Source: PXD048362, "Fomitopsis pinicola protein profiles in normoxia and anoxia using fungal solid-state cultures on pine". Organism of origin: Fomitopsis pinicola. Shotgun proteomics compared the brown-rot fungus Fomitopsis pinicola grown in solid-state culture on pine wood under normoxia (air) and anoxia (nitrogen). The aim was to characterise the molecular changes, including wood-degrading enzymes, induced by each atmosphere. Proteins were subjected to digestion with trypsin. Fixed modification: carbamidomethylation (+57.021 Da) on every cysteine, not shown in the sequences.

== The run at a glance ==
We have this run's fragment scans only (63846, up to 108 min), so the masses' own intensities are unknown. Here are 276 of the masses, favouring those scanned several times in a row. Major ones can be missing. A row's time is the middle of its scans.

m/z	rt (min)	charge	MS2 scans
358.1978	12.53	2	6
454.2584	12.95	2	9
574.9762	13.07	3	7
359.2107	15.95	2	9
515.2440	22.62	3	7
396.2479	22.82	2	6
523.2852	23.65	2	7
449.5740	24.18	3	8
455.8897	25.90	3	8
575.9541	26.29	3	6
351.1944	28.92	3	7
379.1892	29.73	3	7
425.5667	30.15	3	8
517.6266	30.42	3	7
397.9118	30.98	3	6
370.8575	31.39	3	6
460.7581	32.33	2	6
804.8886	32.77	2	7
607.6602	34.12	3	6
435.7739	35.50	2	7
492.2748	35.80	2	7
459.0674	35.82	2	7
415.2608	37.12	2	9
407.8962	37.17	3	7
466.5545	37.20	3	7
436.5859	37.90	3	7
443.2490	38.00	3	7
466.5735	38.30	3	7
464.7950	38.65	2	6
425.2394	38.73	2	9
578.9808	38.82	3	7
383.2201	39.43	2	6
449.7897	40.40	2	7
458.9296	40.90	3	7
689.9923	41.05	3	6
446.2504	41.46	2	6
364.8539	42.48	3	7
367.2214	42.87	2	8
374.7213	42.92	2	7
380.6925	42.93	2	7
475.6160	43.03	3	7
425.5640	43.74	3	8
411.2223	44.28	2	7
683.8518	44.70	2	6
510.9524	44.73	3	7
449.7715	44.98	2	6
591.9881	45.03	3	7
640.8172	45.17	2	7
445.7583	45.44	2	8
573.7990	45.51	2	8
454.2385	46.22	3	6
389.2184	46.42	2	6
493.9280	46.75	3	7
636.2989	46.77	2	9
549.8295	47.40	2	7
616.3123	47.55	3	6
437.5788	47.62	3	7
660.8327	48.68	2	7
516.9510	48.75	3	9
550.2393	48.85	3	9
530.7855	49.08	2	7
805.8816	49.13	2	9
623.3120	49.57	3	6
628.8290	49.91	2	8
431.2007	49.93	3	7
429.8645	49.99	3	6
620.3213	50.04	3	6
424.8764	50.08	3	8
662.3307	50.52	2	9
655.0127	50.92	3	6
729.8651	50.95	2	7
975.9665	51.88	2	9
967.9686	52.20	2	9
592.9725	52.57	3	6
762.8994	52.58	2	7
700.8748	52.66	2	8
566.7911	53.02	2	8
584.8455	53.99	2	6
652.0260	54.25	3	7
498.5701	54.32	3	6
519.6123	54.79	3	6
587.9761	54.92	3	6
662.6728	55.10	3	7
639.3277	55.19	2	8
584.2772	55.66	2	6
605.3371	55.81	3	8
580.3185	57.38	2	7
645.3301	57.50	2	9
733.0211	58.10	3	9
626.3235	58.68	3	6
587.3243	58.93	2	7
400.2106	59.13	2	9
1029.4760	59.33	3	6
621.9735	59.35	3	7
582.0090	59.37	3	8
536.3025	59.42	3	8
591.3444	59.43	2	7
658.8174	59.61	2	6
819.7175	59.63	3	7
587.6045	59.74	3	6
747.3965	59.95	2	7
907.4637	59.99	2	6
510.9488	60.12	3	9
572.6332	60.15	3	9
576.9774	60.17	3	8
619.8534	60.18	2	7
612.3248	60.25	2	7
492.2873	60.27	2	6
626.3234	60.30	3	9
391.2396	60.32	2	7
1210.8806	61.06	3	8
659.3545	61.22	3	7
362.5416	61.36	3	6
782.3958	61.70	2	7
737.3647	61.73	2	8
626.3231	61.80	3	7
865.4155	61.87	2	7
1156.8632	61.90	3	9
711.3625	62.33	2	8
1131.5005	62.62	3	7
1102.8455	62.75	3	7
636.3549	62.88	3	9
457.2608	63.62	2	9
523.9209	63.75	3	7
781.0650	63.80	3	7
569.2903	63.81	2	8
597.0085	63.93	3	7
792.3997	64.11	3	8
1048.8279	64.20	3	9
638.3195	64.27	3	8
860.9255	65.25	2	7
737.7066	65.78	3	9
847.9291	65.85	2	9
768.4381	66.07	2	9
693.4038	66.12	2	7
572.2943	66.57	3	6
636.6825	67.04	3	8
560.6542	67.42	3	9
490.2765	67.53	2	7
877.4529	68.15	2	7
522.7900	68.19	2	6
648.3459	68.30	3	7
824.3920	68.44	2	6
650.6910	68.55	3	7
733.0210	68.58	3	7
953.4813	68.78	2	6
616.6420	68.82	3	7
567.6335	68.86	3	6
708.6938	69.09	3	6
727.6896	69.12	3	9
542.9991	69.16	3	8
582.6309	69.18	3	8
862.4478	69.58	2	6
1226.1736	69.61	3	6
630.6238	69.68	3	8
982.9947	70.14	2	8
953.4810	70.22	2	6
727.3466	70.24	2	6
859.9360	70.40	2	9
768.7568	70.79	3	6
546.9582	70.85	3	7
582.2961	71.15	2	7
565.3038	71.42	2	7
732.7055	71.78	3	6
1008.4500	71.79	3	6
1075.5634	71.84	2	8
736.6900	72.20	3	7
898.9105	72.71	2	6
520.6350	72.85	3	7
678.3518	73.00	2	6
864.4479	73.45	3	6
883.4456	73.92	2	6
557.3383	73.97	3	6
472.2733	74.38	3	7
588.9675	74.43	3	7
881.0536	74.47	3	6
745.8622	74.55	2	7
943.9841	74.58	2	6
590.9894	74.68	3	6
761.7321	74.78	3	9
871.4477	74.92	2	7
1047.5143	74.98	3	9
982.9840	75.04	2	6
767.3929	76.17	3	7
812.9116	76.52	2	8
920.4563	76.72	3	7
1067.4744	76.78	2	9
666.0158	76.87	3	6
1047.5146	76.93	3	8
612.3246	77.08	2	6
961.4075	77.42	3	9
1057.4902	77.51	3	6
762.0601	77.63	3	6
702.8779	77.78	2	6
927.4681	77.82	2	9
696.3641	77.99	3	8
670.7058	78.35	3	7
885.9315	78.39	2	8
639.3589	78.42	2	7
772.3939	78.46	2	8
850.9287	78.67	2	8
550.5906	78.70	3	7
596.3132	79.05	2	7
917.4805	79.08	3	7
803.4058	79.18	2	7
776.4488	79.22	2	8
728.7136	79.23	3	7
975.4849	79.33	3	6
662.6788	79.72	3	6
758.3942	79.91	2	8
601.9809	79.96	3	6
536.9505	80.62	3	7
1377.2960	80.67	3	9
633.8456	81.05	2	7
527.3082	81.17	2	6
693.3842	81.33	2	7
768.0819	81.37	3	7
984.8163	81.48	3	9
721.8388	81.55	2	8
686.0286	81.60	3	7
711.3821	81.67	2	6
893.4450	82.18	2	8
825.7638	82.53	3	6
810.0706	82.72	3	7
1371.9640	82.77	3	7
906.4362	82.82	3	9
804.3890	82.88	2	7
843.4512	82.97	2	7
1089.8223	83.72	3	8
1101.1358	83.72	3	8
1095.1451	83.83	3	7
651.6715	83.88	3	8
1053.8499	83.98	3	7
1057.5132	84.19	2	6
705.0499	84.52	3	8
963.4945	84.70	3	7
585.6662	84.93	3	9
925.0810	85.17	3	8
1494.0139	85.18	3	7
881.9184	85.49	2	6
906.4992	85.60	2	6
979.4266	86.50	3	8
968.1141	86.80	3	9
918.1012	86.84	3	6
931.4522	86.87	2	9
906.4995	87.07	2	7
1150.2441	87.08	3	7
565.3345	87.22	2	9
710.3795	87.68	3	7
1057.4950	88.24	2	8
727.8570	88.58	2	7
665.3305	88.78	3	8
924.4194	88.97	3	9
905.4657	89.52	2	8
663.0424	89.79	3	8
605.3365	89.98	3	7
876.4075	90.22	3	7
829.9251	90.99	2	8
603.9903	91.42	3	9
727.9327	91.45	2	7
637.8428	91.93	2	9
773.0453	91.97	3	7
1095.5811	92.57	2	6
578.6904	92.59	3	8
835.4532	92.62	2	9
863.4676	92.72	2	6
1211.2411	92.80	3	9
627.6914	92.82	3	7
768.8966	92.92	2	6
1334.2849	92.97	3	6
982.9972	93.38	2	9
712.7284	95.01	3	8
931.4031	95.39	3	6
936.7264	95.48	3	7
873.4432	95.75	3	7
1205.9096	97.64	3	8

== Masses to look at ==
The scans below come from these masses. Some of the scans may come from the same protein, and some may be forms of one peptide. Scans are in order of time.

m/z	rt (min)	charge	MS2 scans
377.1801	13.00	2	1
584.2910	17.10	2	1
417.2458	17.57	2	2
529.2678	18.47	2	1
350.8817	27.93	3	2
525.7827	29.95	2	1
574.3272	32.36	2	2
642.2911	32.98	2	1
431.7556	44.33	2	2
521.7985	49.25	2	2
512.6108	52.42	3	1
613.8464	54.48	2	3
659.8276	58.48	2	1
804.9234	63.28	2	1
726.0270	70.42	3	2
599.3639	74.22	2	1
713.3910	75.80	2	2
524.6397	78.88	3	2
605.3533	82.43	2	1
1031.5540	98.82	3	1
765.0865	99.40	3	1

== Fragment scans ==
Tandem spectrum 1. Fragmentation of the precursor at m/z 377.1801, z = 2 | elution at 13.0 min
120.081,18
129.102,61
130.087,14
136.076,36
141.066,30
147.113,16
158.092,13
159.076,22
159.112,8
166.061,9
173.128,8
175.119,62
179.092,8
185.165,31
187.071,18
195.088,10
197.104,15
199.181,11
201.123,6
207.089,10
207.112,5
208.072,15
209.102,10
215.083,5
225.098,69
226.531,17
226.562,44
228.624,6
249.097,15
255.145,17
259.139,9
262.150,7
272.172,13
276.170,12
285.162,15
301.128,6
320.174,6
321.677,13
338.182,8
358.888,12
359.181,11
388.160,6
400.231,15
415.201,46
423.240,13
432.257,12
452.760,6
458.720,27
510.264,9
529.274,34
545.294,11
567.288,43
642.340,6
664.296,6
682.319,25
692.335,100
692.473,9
Shortlist:
- ADGSFTR	0.99
Protein: acetylglutamate kinase (FOMPIDRAFT_1025150, S8DVF7, Fomitopsis schrenkii)
Matched peaks:
ion	m/z
imm. F	120.081
y1-NH3	158.092
a2	159.076
y1	175.119
b2	187.071
y2-NH3	259.139
y2	276.170
y3	423.240
y4	510.264
y5	567.288
y6-H2O	664.296
y6	682.319

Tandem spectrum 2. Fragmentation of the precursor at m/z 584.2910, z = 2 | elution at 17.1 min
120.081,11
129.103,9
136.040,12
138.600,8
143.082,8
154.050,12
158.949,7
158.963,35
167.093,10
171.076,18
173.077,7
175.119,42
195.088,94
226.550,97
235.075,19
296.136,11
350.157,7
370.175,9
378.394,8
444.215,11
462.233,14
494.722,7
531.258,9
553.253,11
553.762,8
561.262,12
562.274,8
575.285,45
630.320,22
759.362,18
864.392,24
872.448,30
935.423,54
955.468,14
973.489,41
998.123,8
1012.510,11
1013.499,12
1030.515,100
Shortlist:
- HGTLESVGPDR	0.99
Protein: acetylglutamate kinase (FOMPIDRAFT_1025150, S8DVF7, Fomitopsis schrenkii)
Matched peaks:
ion	m/z
a2	167.093
y1	175.119
b2	195.088
b3	296.136
y3-NH3	370.175
y4	444.215
parent-H2O++	575.285
y6	630.320
y7	759.362
y8	872.448
y9	973.489
y10-H2O	1012.510
y10	1030.515

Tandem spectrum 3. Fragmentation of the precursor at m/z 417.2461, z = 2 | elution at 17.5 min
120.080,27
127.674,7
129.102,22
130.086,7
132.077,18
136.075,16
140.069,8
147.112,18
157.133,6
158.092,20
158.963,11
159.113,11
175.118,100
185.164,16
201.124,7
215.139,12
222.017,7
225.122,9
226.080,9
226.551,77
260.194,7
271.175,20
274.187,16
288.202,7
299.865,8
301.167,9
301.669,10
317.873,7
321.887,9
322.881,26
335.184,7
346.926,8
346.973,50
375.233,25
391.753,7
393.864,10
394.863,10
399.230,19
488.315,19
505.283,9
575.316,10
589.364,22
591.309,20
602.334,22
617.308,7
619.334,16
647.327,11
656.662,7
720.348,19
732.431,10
Shortlist: no confident match

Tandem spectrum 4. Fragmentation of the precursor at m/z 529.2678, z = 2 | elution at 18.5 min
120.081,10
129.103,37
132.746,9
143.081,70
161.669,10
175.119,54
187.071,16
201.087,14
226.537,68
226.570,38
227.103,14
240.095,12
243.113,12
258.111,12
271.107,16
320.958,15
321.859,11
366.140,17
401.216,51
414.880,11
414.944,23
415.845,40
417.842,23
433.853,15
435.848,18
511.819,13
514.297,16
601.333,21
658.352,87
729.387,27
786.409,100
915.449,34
Shortlist:
- AAEGAGSLPER	0.99
Protein: Carrier domain-containing protein (FOMPIDRAFT_1169721, S8F6C6, Fomitopsis schrenkii)
Matched peaks:
ion	m/z
b2	143.081
y1	175.119
int EG	187.071
int AE	201.087
int PE	227.103
y3	401.216
y4	514.297
y5	601.333
y6	658.352
y7	729.387
y8	786.409
y9	915.449

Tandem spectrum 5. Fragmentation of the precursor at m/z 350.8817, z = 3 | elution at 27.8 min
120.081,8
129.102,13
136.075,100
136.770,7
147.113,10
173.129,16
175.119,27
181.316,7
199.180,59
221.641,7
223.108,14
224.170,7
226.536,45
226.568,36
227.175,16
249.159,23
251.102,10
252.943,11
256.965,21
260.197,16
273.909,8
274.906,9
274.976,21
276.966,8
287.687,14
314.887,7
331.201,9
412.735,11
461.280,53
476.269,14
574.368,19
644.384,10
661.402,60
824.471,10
Shortlist:
- LLYSIGTKR	0.99
Protein: acetylglutamate kinase (FOMPIDRAFT_1025150, S8DVF7, Fomitopsis schrenkii)
Matched peaks:
ion	m/z
imm. Y	136.075
y1	175.119
a2	199.180
int YS-CO	223.108
b2	227.175
int YS	251.102
y5++	287.687
y6++	331.201
y7++	412.735
y4	461.280
y5	574.368
y6-NH3	644.384
y6	661.402
y7	824.471

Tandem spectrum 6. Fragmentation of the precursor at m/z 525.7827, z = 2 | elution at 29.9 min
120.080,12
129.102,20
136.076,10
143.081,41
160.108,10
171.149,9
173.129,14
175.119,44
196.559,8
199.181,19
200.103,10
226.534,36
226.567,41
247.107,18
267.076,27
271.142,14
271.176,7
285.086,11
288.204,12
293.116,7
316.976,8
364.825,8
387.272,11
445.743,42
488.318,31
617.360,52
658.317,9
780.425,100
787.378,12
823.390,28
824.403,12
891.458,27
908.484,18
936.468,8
Shortlist:
- AAQYETVIR	0.99
Protein: PCI domain-containing protein (FOMPIDRAFT_1125247, S8E6C6, Fomitopsis schrenkii)
Matched peaks:
ion	m/z
imm. Y	136.076
b2	143.081
y1	175.119
int AQ	200.103
b3	271.142
y2-NH3	271.176
y2	288.204
int YE	293.116
y3	387.272
y7-H2O++	445.743
y4	488.318
y5	617.360
y6	780.425
y7-NH3	891.458
y7	908.484

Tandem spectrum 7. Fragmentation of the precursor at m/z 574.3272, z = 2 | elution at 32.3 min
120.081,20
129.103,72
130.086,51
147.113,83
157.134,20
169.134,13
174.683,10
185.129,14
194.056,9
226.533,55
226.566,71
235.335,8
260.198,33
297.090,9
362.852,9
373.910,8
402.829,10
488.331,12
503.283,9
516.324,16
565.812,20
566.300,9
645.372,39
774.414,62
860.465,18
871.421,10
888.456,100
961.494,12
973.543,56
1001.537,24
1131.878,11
Shortlist:
- RVFLEENLK	0.99
Protein: acetylglutamate kinase (FOMPIDRAFT_1025150, S8DVF7, Fomitopsis schrenkii)
Matched peaks:
ion	m/z
imm. F	120.081
y1-H2O	129.103
y1-NH3	130.086
y1	147.113
y2	260.198
a4	488.331
y4	503.283
b4	516.324
parent-NH3++	565.812
b5	645.372
b6	774.414
a7	860.465
b7	888.456
y8-H2O	973.543
b8	1001.537

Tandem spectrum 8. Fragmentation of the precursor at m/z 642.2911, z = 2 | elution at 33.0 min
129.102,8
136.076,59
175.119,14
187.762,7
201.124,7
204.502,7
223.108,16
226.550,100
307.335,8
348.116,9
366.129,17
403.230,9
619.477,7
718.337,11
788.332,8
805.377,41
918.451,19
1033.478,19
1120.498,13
Shortlist:
- YSDLSAEDVER	0.99
Protein: acetylglutamate kinase (FOMPIDRAFT_1025150, S8DVF7, Fomitopsis schrenkii)
Matched peaks:
ion	m/z
imm. Y	136.076
y1	175.119
int LS	201.124
a2	223.108
b3-H2O	348.116
b3	366.129
y3	403.230
y6	718.337
y8	918.451
y9	1033.478

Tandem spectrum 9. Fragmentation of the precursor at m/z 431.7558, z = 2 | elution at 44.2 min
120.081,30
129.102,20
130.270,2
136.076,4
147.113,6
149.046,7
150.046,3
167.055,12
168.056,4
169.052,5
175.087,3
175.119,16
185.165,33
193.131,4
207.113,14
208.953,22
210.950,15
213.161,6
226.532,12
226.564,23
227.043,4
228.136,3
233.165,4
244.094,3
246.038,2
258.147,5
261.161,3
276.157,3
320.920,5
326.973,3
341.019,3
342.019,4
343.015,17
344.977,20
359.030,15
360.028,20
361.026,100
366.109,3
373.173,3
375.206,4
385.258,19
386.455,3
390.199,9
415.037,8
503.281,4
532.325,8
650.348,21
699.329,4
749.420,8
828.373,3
Shortlist:
- IVFLNEK	0.99
Protein: acetylglutamate kinase (FOMPIDRAFT_1025150, S8DVF7, Fomitopsis schrenkii)
Matched peaks:
ion	m/z
imm. F	120.081
y1-H2O	129.102
y1	147.113
a2	185.165
b2	213.161
y2-H2O	258.147
y2	276.157
y3-NH3	373.173
int FLN	375.206
y3	390.199
y4	503.281
y5	650.348
y6	749.420

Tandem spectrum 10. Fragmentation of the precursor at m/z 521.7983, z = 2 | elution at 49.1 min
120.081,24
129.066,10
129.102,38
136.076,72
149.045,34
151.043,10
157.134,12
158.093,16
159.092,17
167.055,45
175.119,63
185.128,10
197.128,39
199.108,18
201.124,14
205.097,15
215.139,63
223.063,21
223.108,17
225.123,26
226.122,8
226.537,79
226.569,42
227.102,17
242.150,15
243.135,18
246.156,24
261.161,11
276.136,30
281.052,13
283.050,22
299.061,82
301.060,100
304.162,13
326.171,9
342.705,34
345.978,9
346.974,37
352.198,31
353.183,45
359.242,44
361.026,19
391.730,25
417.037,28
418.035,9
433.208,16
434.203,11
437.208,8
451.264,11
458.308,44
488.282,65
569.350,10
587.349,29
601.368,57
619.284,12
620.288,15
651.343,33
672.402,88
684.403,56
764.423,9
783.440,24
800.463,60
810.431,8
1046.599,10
Shortlist:
- ELQAIELAR	0.99
Protein: Calcofluor white hypersensitive protein (FOMPIDRAFT_1128153, S8E2U4, Fomitopsis schrenkii)
Matched peaks:
ion	m/z
y1-NH3	158.093
y1	175.119
a2	215.139
b2-H2O	225.123
b2	243.135
y2	246.156
b3-H2O	353.183
y3	359.242
y7-H2O++	391.730
y4	488.282
y5	601.368
y6	672.402
y7-NH3	783.440
y7	800.463

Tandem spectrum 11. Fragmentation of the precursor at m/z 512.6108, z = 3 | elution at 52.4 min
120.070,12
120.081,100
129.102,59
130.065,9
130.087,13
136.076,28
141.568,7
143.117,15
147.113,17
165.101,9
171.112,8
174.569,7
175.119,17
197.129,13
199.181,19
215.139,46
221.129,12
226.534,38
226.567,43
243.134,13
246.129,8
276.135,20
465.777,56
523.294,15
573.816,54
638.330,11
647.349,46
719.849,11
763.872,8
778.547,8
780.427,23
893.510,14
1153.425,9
Shortlist:
- ELFTDSGAGTLIRR	0.90
Protein: acetylglutamate kinase (FOMPIDRAFT_1025150, S8DVF7, Fomitopsis schrenkii)
Matched peaks:
ion	m/z
imm. F	120.081
y1	175.119
a2	215.139
b2	243.134
y9++	465.777
y10++	523.294
y11++	573.816
y12++	647.349

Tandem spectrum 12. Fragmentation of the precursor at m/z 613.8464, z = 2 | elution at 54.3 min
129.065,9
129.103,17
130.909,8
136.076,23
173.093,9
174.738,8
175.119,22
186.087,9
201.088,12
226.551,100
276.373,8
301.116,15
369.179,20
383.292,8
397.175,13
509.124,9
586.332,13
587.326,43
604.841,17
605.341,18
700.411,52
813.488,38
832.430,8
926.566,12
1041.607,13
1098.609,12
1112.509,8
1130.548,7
Shortlist:
- QGDILLNAVQR	0.99
Protein: PCI domain-containing protein (FOMPIDRAFT_1125247, S8E6C6, Fomitopsis schrenkii)
Matched peaks:
ion	m/z
y1	175.119
b2	186.087
b3	301.116
b4-NH3	397.175
y5	587.326
parent-H2O++	604.841
parent-H2O++ isotope	605.341
y6	700.411
y7	813.488
y9	1041.607

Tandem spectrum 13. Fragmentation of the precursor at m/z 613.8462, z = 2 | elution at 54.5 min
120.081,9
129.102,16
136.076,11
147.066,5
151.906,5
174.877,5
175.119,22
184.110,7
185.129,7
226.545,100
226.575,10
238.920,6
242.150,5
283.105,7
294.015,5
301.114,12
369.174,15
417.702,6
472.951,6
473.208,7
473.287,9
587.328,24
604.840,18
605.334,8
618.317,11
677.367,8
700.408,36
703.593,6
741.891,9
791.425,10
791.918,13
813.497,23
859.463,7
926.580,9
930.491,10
Same precursor as scan 12 and at about the same time. Recurring here: scan 12's b3, y1, y5, y6 and y7.
Shortlist:
- QGDILLNAVQR	0.99
Protein: PCI domain-containing protein (FOMPIDRAFT_1125247, S8E6C6, Fomitopsis schrenkii)
Matched peaks:
ion	m/z
y1	175.119
b3-H2O	283.105
b3	301.114
y4	473.287
y5	587.328
parent-H2O++	604.840
parent-NH3++	605.334
y6	700.408
y7	813.497
y8	926.580

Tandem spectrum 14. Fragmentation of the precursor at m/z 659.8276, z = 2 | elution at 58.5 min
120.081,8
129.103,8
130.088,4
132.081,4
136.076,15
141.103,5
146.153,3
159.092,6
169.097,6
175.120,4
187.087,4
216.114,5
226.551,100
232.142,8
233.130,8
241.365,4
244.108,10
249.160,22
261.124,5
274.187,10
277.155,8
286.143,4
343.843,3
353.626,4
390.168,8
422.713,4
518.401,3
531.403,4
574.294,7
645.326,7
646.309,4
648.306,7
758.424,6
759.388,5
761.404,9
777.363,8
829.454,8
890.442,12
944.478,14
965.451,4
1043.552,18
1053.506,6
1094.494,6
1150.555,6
Shortlist:
- PAPYEIMVADGR	0.99
Protein: Calcofluor white hypersensitive protein (FOMPIDRAFT_1128153, S8E2U4, Fomitopsis schrenkii)
Matched peaks:
ion	m/z
imm. Y	136.076
a2	141.103
b2	169.097
y1	175.120
y2	232.142
y6	648.306
y7	761.404
y8	890.442
y9	1053.506
y10	1150.555

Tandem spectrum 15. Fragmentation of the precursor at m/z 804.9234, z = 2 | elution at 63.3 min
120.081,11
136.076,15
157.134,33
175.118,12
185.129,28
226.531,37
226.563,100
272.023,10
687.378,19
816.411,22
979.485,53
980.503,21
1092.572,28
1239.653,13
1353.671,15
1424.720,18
Shortlist:
- AIAGGFIYENPTVTR	0.99
Protein: Carrier domain-containing protein (FOMPIDRAFT_1169721, S8F6C6, Fomitopsis schrenkii)
Matched peaks:
ion	m/z
imm. F	120.081
imm. Y	136.076
a2	157.134
y1	175.118
b2	185.129
y6	687.378
y7	816.411
y8	979.485
y9	1092.572
y10	1239.653
y12	1353.671
y13	1424.720

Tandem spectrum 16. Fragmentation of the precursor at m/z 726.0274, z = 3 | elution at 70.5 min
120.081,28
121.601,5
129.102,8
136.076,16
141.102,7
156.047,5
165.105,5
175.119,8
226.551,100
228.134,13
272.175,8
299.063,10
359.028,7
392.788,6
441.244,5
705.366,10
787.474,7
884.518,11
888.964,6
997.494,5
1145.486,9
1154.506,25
Shortlist: no confident match

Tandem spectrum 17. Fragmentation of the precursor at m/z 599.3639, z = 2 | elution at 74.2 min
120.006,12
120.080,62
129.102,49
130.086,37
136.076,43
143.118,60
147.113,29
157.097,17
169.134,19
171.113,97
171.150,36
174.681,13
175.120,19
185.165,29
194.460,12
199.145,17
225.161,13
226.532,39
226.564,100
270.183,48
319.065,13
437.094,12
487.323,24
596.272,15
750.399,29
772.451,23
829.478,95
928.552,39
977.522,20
Shortlist:
- AVVVGGLDNLLK	0.99
Protein: acetylglutamate kinase (FOMPIDRAFT_1025150, S8DVF7, Fomitopsis schrenkii)
Matched peaks:
ion	m/z
y1-H2O	129.102
y1-NH3	130.086
a2	143.118
y1	147.113
int VG	157.097
b2	171.113
int VV-CO	171.150
int VV	199.145
b3	270.183
y4	487.323
y7	772.451
y8	829.478
y9	928.552

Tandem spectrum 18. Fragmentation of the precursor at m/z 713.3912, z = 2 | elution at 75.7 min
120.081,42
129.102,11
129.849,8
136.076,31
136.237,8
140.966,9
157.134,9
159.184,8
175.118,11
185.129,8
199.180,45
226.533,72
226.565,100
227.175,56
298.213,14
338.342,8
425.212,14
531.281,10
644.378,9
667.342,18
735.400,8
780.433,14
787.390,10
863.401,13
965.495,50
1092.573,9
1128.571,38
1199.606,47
Shortlist:
- ILAYGQLLESYR	0.99
Protein: PCI domain-containing protein (FOMPIDRAFT_1125247, S8E6C6, Fomitopsis schrenkii)
Matched peaks:
ion	m/z
imm. Y	136.076
int LA-CO	157.134
y1	175.118
int LA	185.129
a2	199.180
b2	227.175
b3	298.213
y3	425.212
y5	667.342
y6	780.433
y8	965.495
y9	1128.571
y10	1199.606

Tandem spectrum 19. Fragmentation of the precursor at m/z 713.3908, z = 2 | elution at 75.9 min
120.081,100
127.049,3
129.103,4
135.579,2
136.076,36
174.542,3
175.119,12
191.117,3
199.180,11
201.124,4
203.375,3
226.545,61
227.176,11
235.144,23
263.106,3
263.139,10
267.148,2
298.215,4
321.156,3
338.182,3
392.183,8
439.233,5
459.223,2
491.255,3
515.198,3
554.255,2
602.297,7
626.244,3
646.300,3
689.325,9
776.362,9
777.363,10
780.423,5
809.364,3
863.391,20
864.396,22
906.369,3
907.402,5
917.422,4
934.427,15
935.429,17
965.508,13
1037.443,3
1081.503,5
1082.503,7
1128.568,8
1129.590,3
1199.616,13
Same precursor as scan 18 and at about the same time. Shared peaks include scan 18's b2, b3, y1, y6, y8, y9 and y10.
Shortlist:
- ILAYGQLLESYR	0.99
Protein: PCI domain-containing protein (FOMPIDRAFT_1125247, S8E6C6, Fomitopsis schrenkii)
Matched peaks:
ion	m/z
imm. Y	136.076
y1	175.119
a2	199.180
b2	227.176
b3	298.215
y2-NH3	321.156
y2	338.182
y4	554.255
y6	780.423
y8	965.508
y9	1128.568
y10	1199.616

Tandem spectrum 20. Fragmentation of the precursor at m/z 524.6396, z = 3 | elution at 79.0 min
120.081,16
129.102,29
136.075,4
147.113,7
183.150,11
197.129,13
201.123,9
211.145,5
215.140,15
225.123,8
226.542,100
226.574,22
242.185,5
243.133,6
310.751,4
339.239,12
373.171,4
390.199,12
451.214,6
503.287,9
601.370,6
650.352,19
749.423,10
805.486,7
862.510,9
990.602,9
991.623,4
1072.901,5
Against scan 9, the neutral mass is about 709.40 Da heavier. Shared peaks include that scan's y1, y3, y4, y5 and y6.
Shortlist:
- ELEPLKIVFLNEK	0.99
Protein: acetylglutamate kinase (FOMPIDRAFT_1025150, S8DVF7, Fomitopsis schrenkii)
Matched peaks:
ion	m/z
imm. F	120.081
y1-H2O	129.102
y1	147.113
a2	215.140
b2-H2O	225.123
b2	243.133
int PLK	339.239
y3-NH3	373.171
y3	390.199
b4-H2O	451.214
y4	503.287
y5	650.352
y6	749.423
b7-H2O	805.486
y7	862.510
y8	990.602

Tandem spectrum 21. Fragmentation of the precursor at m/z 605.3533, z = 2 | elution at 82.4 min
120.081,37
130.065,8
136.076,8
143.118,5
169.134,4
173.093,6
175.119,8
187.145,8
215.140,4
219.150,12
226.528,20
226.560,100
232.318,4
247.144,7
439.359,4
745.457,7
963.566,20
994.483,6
Shortlist:
- FVFASSIGILR	0.90
Protein: Carrier domain-containing protein (FOMPIDRAFT_1169721, S8F6C6, Fomitopsis schrenkii)
Matched peaks:
ion	m/z
imm. F	120.081
y1	175.119
a2	219.150
b2	247.144
y7	745.457
y9	963.566

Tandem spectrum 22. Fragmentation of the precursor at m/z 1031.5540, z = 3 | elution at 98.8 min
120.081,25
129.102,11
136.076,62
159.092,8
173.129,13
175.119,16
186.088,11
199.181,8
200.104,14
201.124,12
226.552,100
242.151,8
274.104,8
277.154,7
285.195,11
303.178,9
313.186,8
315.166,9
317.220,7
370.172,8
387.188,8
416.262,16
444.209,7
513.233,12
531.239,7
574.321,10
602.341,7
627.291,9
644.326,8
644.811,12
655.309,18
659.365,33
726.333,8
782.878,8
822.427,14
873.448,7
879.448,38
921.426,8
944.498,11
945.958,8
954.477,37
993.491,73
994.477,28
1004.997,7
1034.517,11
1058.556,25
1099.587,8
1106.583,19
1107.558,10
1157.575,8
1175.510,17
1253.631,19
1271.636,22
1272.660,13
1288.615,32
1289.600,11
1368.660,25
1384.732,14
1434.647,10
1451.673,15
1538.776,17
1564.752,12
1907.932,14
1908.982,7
Shortlist:
- AGALPILTSLAESDAGQILNVNADIAAGELGK	0.90
Protein: acetylglutamate kinase (FOMPIDRAFT_1025150, S8DVF7, Fomitopsis schrenkii)
Matched peaks:
ion	m/z
y1-H2O	129.102
b3	200.104
a4	285.195
b4	313.186
y3	317.220
y6	574.321
y10	944.498
y21-NH3++	1034.517
y11	1058.556
y13-H2O	1253.631
y13	1271.636
y14	1384.732

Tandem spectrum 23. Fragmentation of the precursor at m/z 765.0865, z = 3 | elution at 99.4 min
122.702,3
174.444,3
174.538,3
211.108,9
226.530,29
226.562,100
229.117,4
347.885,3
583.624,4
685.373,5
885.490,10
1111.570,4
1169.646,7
Shortlist:
- IGGAVLDQIDELALSLSFLYR	0.60
Protein: acetylglutamate kinase (FOMPIDRAFT_1025150, S8DVF7, Fomitopsis schrenkii), if the peptide is right
Matched peaks:
ion	m/z
y5	685.373
y7	885.490
b11	1111.570

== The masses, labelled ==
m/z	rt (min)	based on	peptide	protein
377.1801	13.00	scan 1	ADGSFTR	acetylglutamate kinase (S8DVF7)
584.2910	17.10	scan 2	HGTLESVGPDR	acetylglutamate kinase (S8DVF7)
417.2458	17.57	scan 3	unknown	-
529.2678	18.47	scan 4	AAEGAGSLPER	Carrier domain-containing protein (S8F6C6)
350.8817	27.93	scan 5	LLYSIGTKR	acetylglutamate kinase (S8DVF7)
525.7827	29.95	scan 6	AAQYETVIR	PCI domain-containing protein (S8E6C6)
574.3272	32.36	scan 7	RVFLEENLK	acetylglutamate kinase (S8DVF7)
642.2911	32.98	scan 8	YSDLSAEDVER	acetylglutamate kinase (S8DVF7)
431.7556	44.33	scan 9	IVFLNEK	acetylglutamate kinase (S8DVF7)
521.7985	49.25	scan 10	ELQAIELAR	Calcofluor white hypersensitive protein (S8E2U4)
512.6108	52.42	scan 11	ELFTDSGAGTLIRR	acetylglutamate kinase (S8DVF7)
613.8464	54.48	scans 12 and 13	QGDILLNAVQR	PCI domain-containing protein (S8E6C6)
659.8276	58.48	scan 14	PAPYEIMVADGR	Calcofluor white hypersensitive protein (S8E2U4)
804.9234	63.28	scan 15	AIAGGFIYENPTVTR	Carrier domain-containing protein (S8F6C6)
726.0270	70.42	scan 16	unknown	-
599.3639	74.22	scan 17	AVVVGGLDNLLK	acetylglutamate kinase (S8DVF7)
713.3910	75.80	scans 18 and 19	ILAYGQLLESYR	PCI domain-containing protein (S8E6C6)
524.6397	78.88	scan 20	ELEPLKIVFLNEK	acetylglutamate kinase (S8DVF7)
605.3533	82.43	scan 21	FVFASSIGILR	Carrier domain-containing protein (S8F6C6)
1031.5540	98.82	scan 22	AGALPILTSLAESDAGQILNVNADIAAGELGK	acetylglutamate kinase (S8DVF7)
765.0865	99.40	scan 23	IGGAVLDQIDELALSLSFLYR (uncertain)	acetylglutamate kinase (S8DVF7), if the peptide is right

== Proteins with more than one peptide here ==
- Scans 1, 2, 5, 7, 8, 9, 11, 17, 20 and 22: 10 peptides of acetylglutamate kinase (FOMPIDRAFT_1025150, S8DVF7, Fomitopsis schrenkii). These scans cover residues 59-67, 158-166, 216-260, 325-338, 345-355, 457-463, 593-603 and 848-859 of its 884 residues. Scan 23 may belong here too.
- Scans 4, 15 and 21: 3 peptides of Carrier domain-containing protein (FOMPIDRAFT_1169721, S8F6C6, Fomitopsis schrenkii). These scans cover residues 642-656, 745-755 and 843-853 of its 1094 residues.
- Scans 6, 12, 13, 18 and 19: 3 peptides of PCI domain-containing protein (FOMPIDRAFT_1125247, S8E6C6, Fomitopsis schrenkii). These scans cover residues 298-309 and 360-379 of its 385 residues.
- Scans 10 and 14: 2 peptides of Calcofluor white hypersensitive protein (FOMPIDRAFT_1128153, S8E2U4, Fomitopsis schrenkii). These scans cover residues 851-859 and 884-895 of its 1004 residues.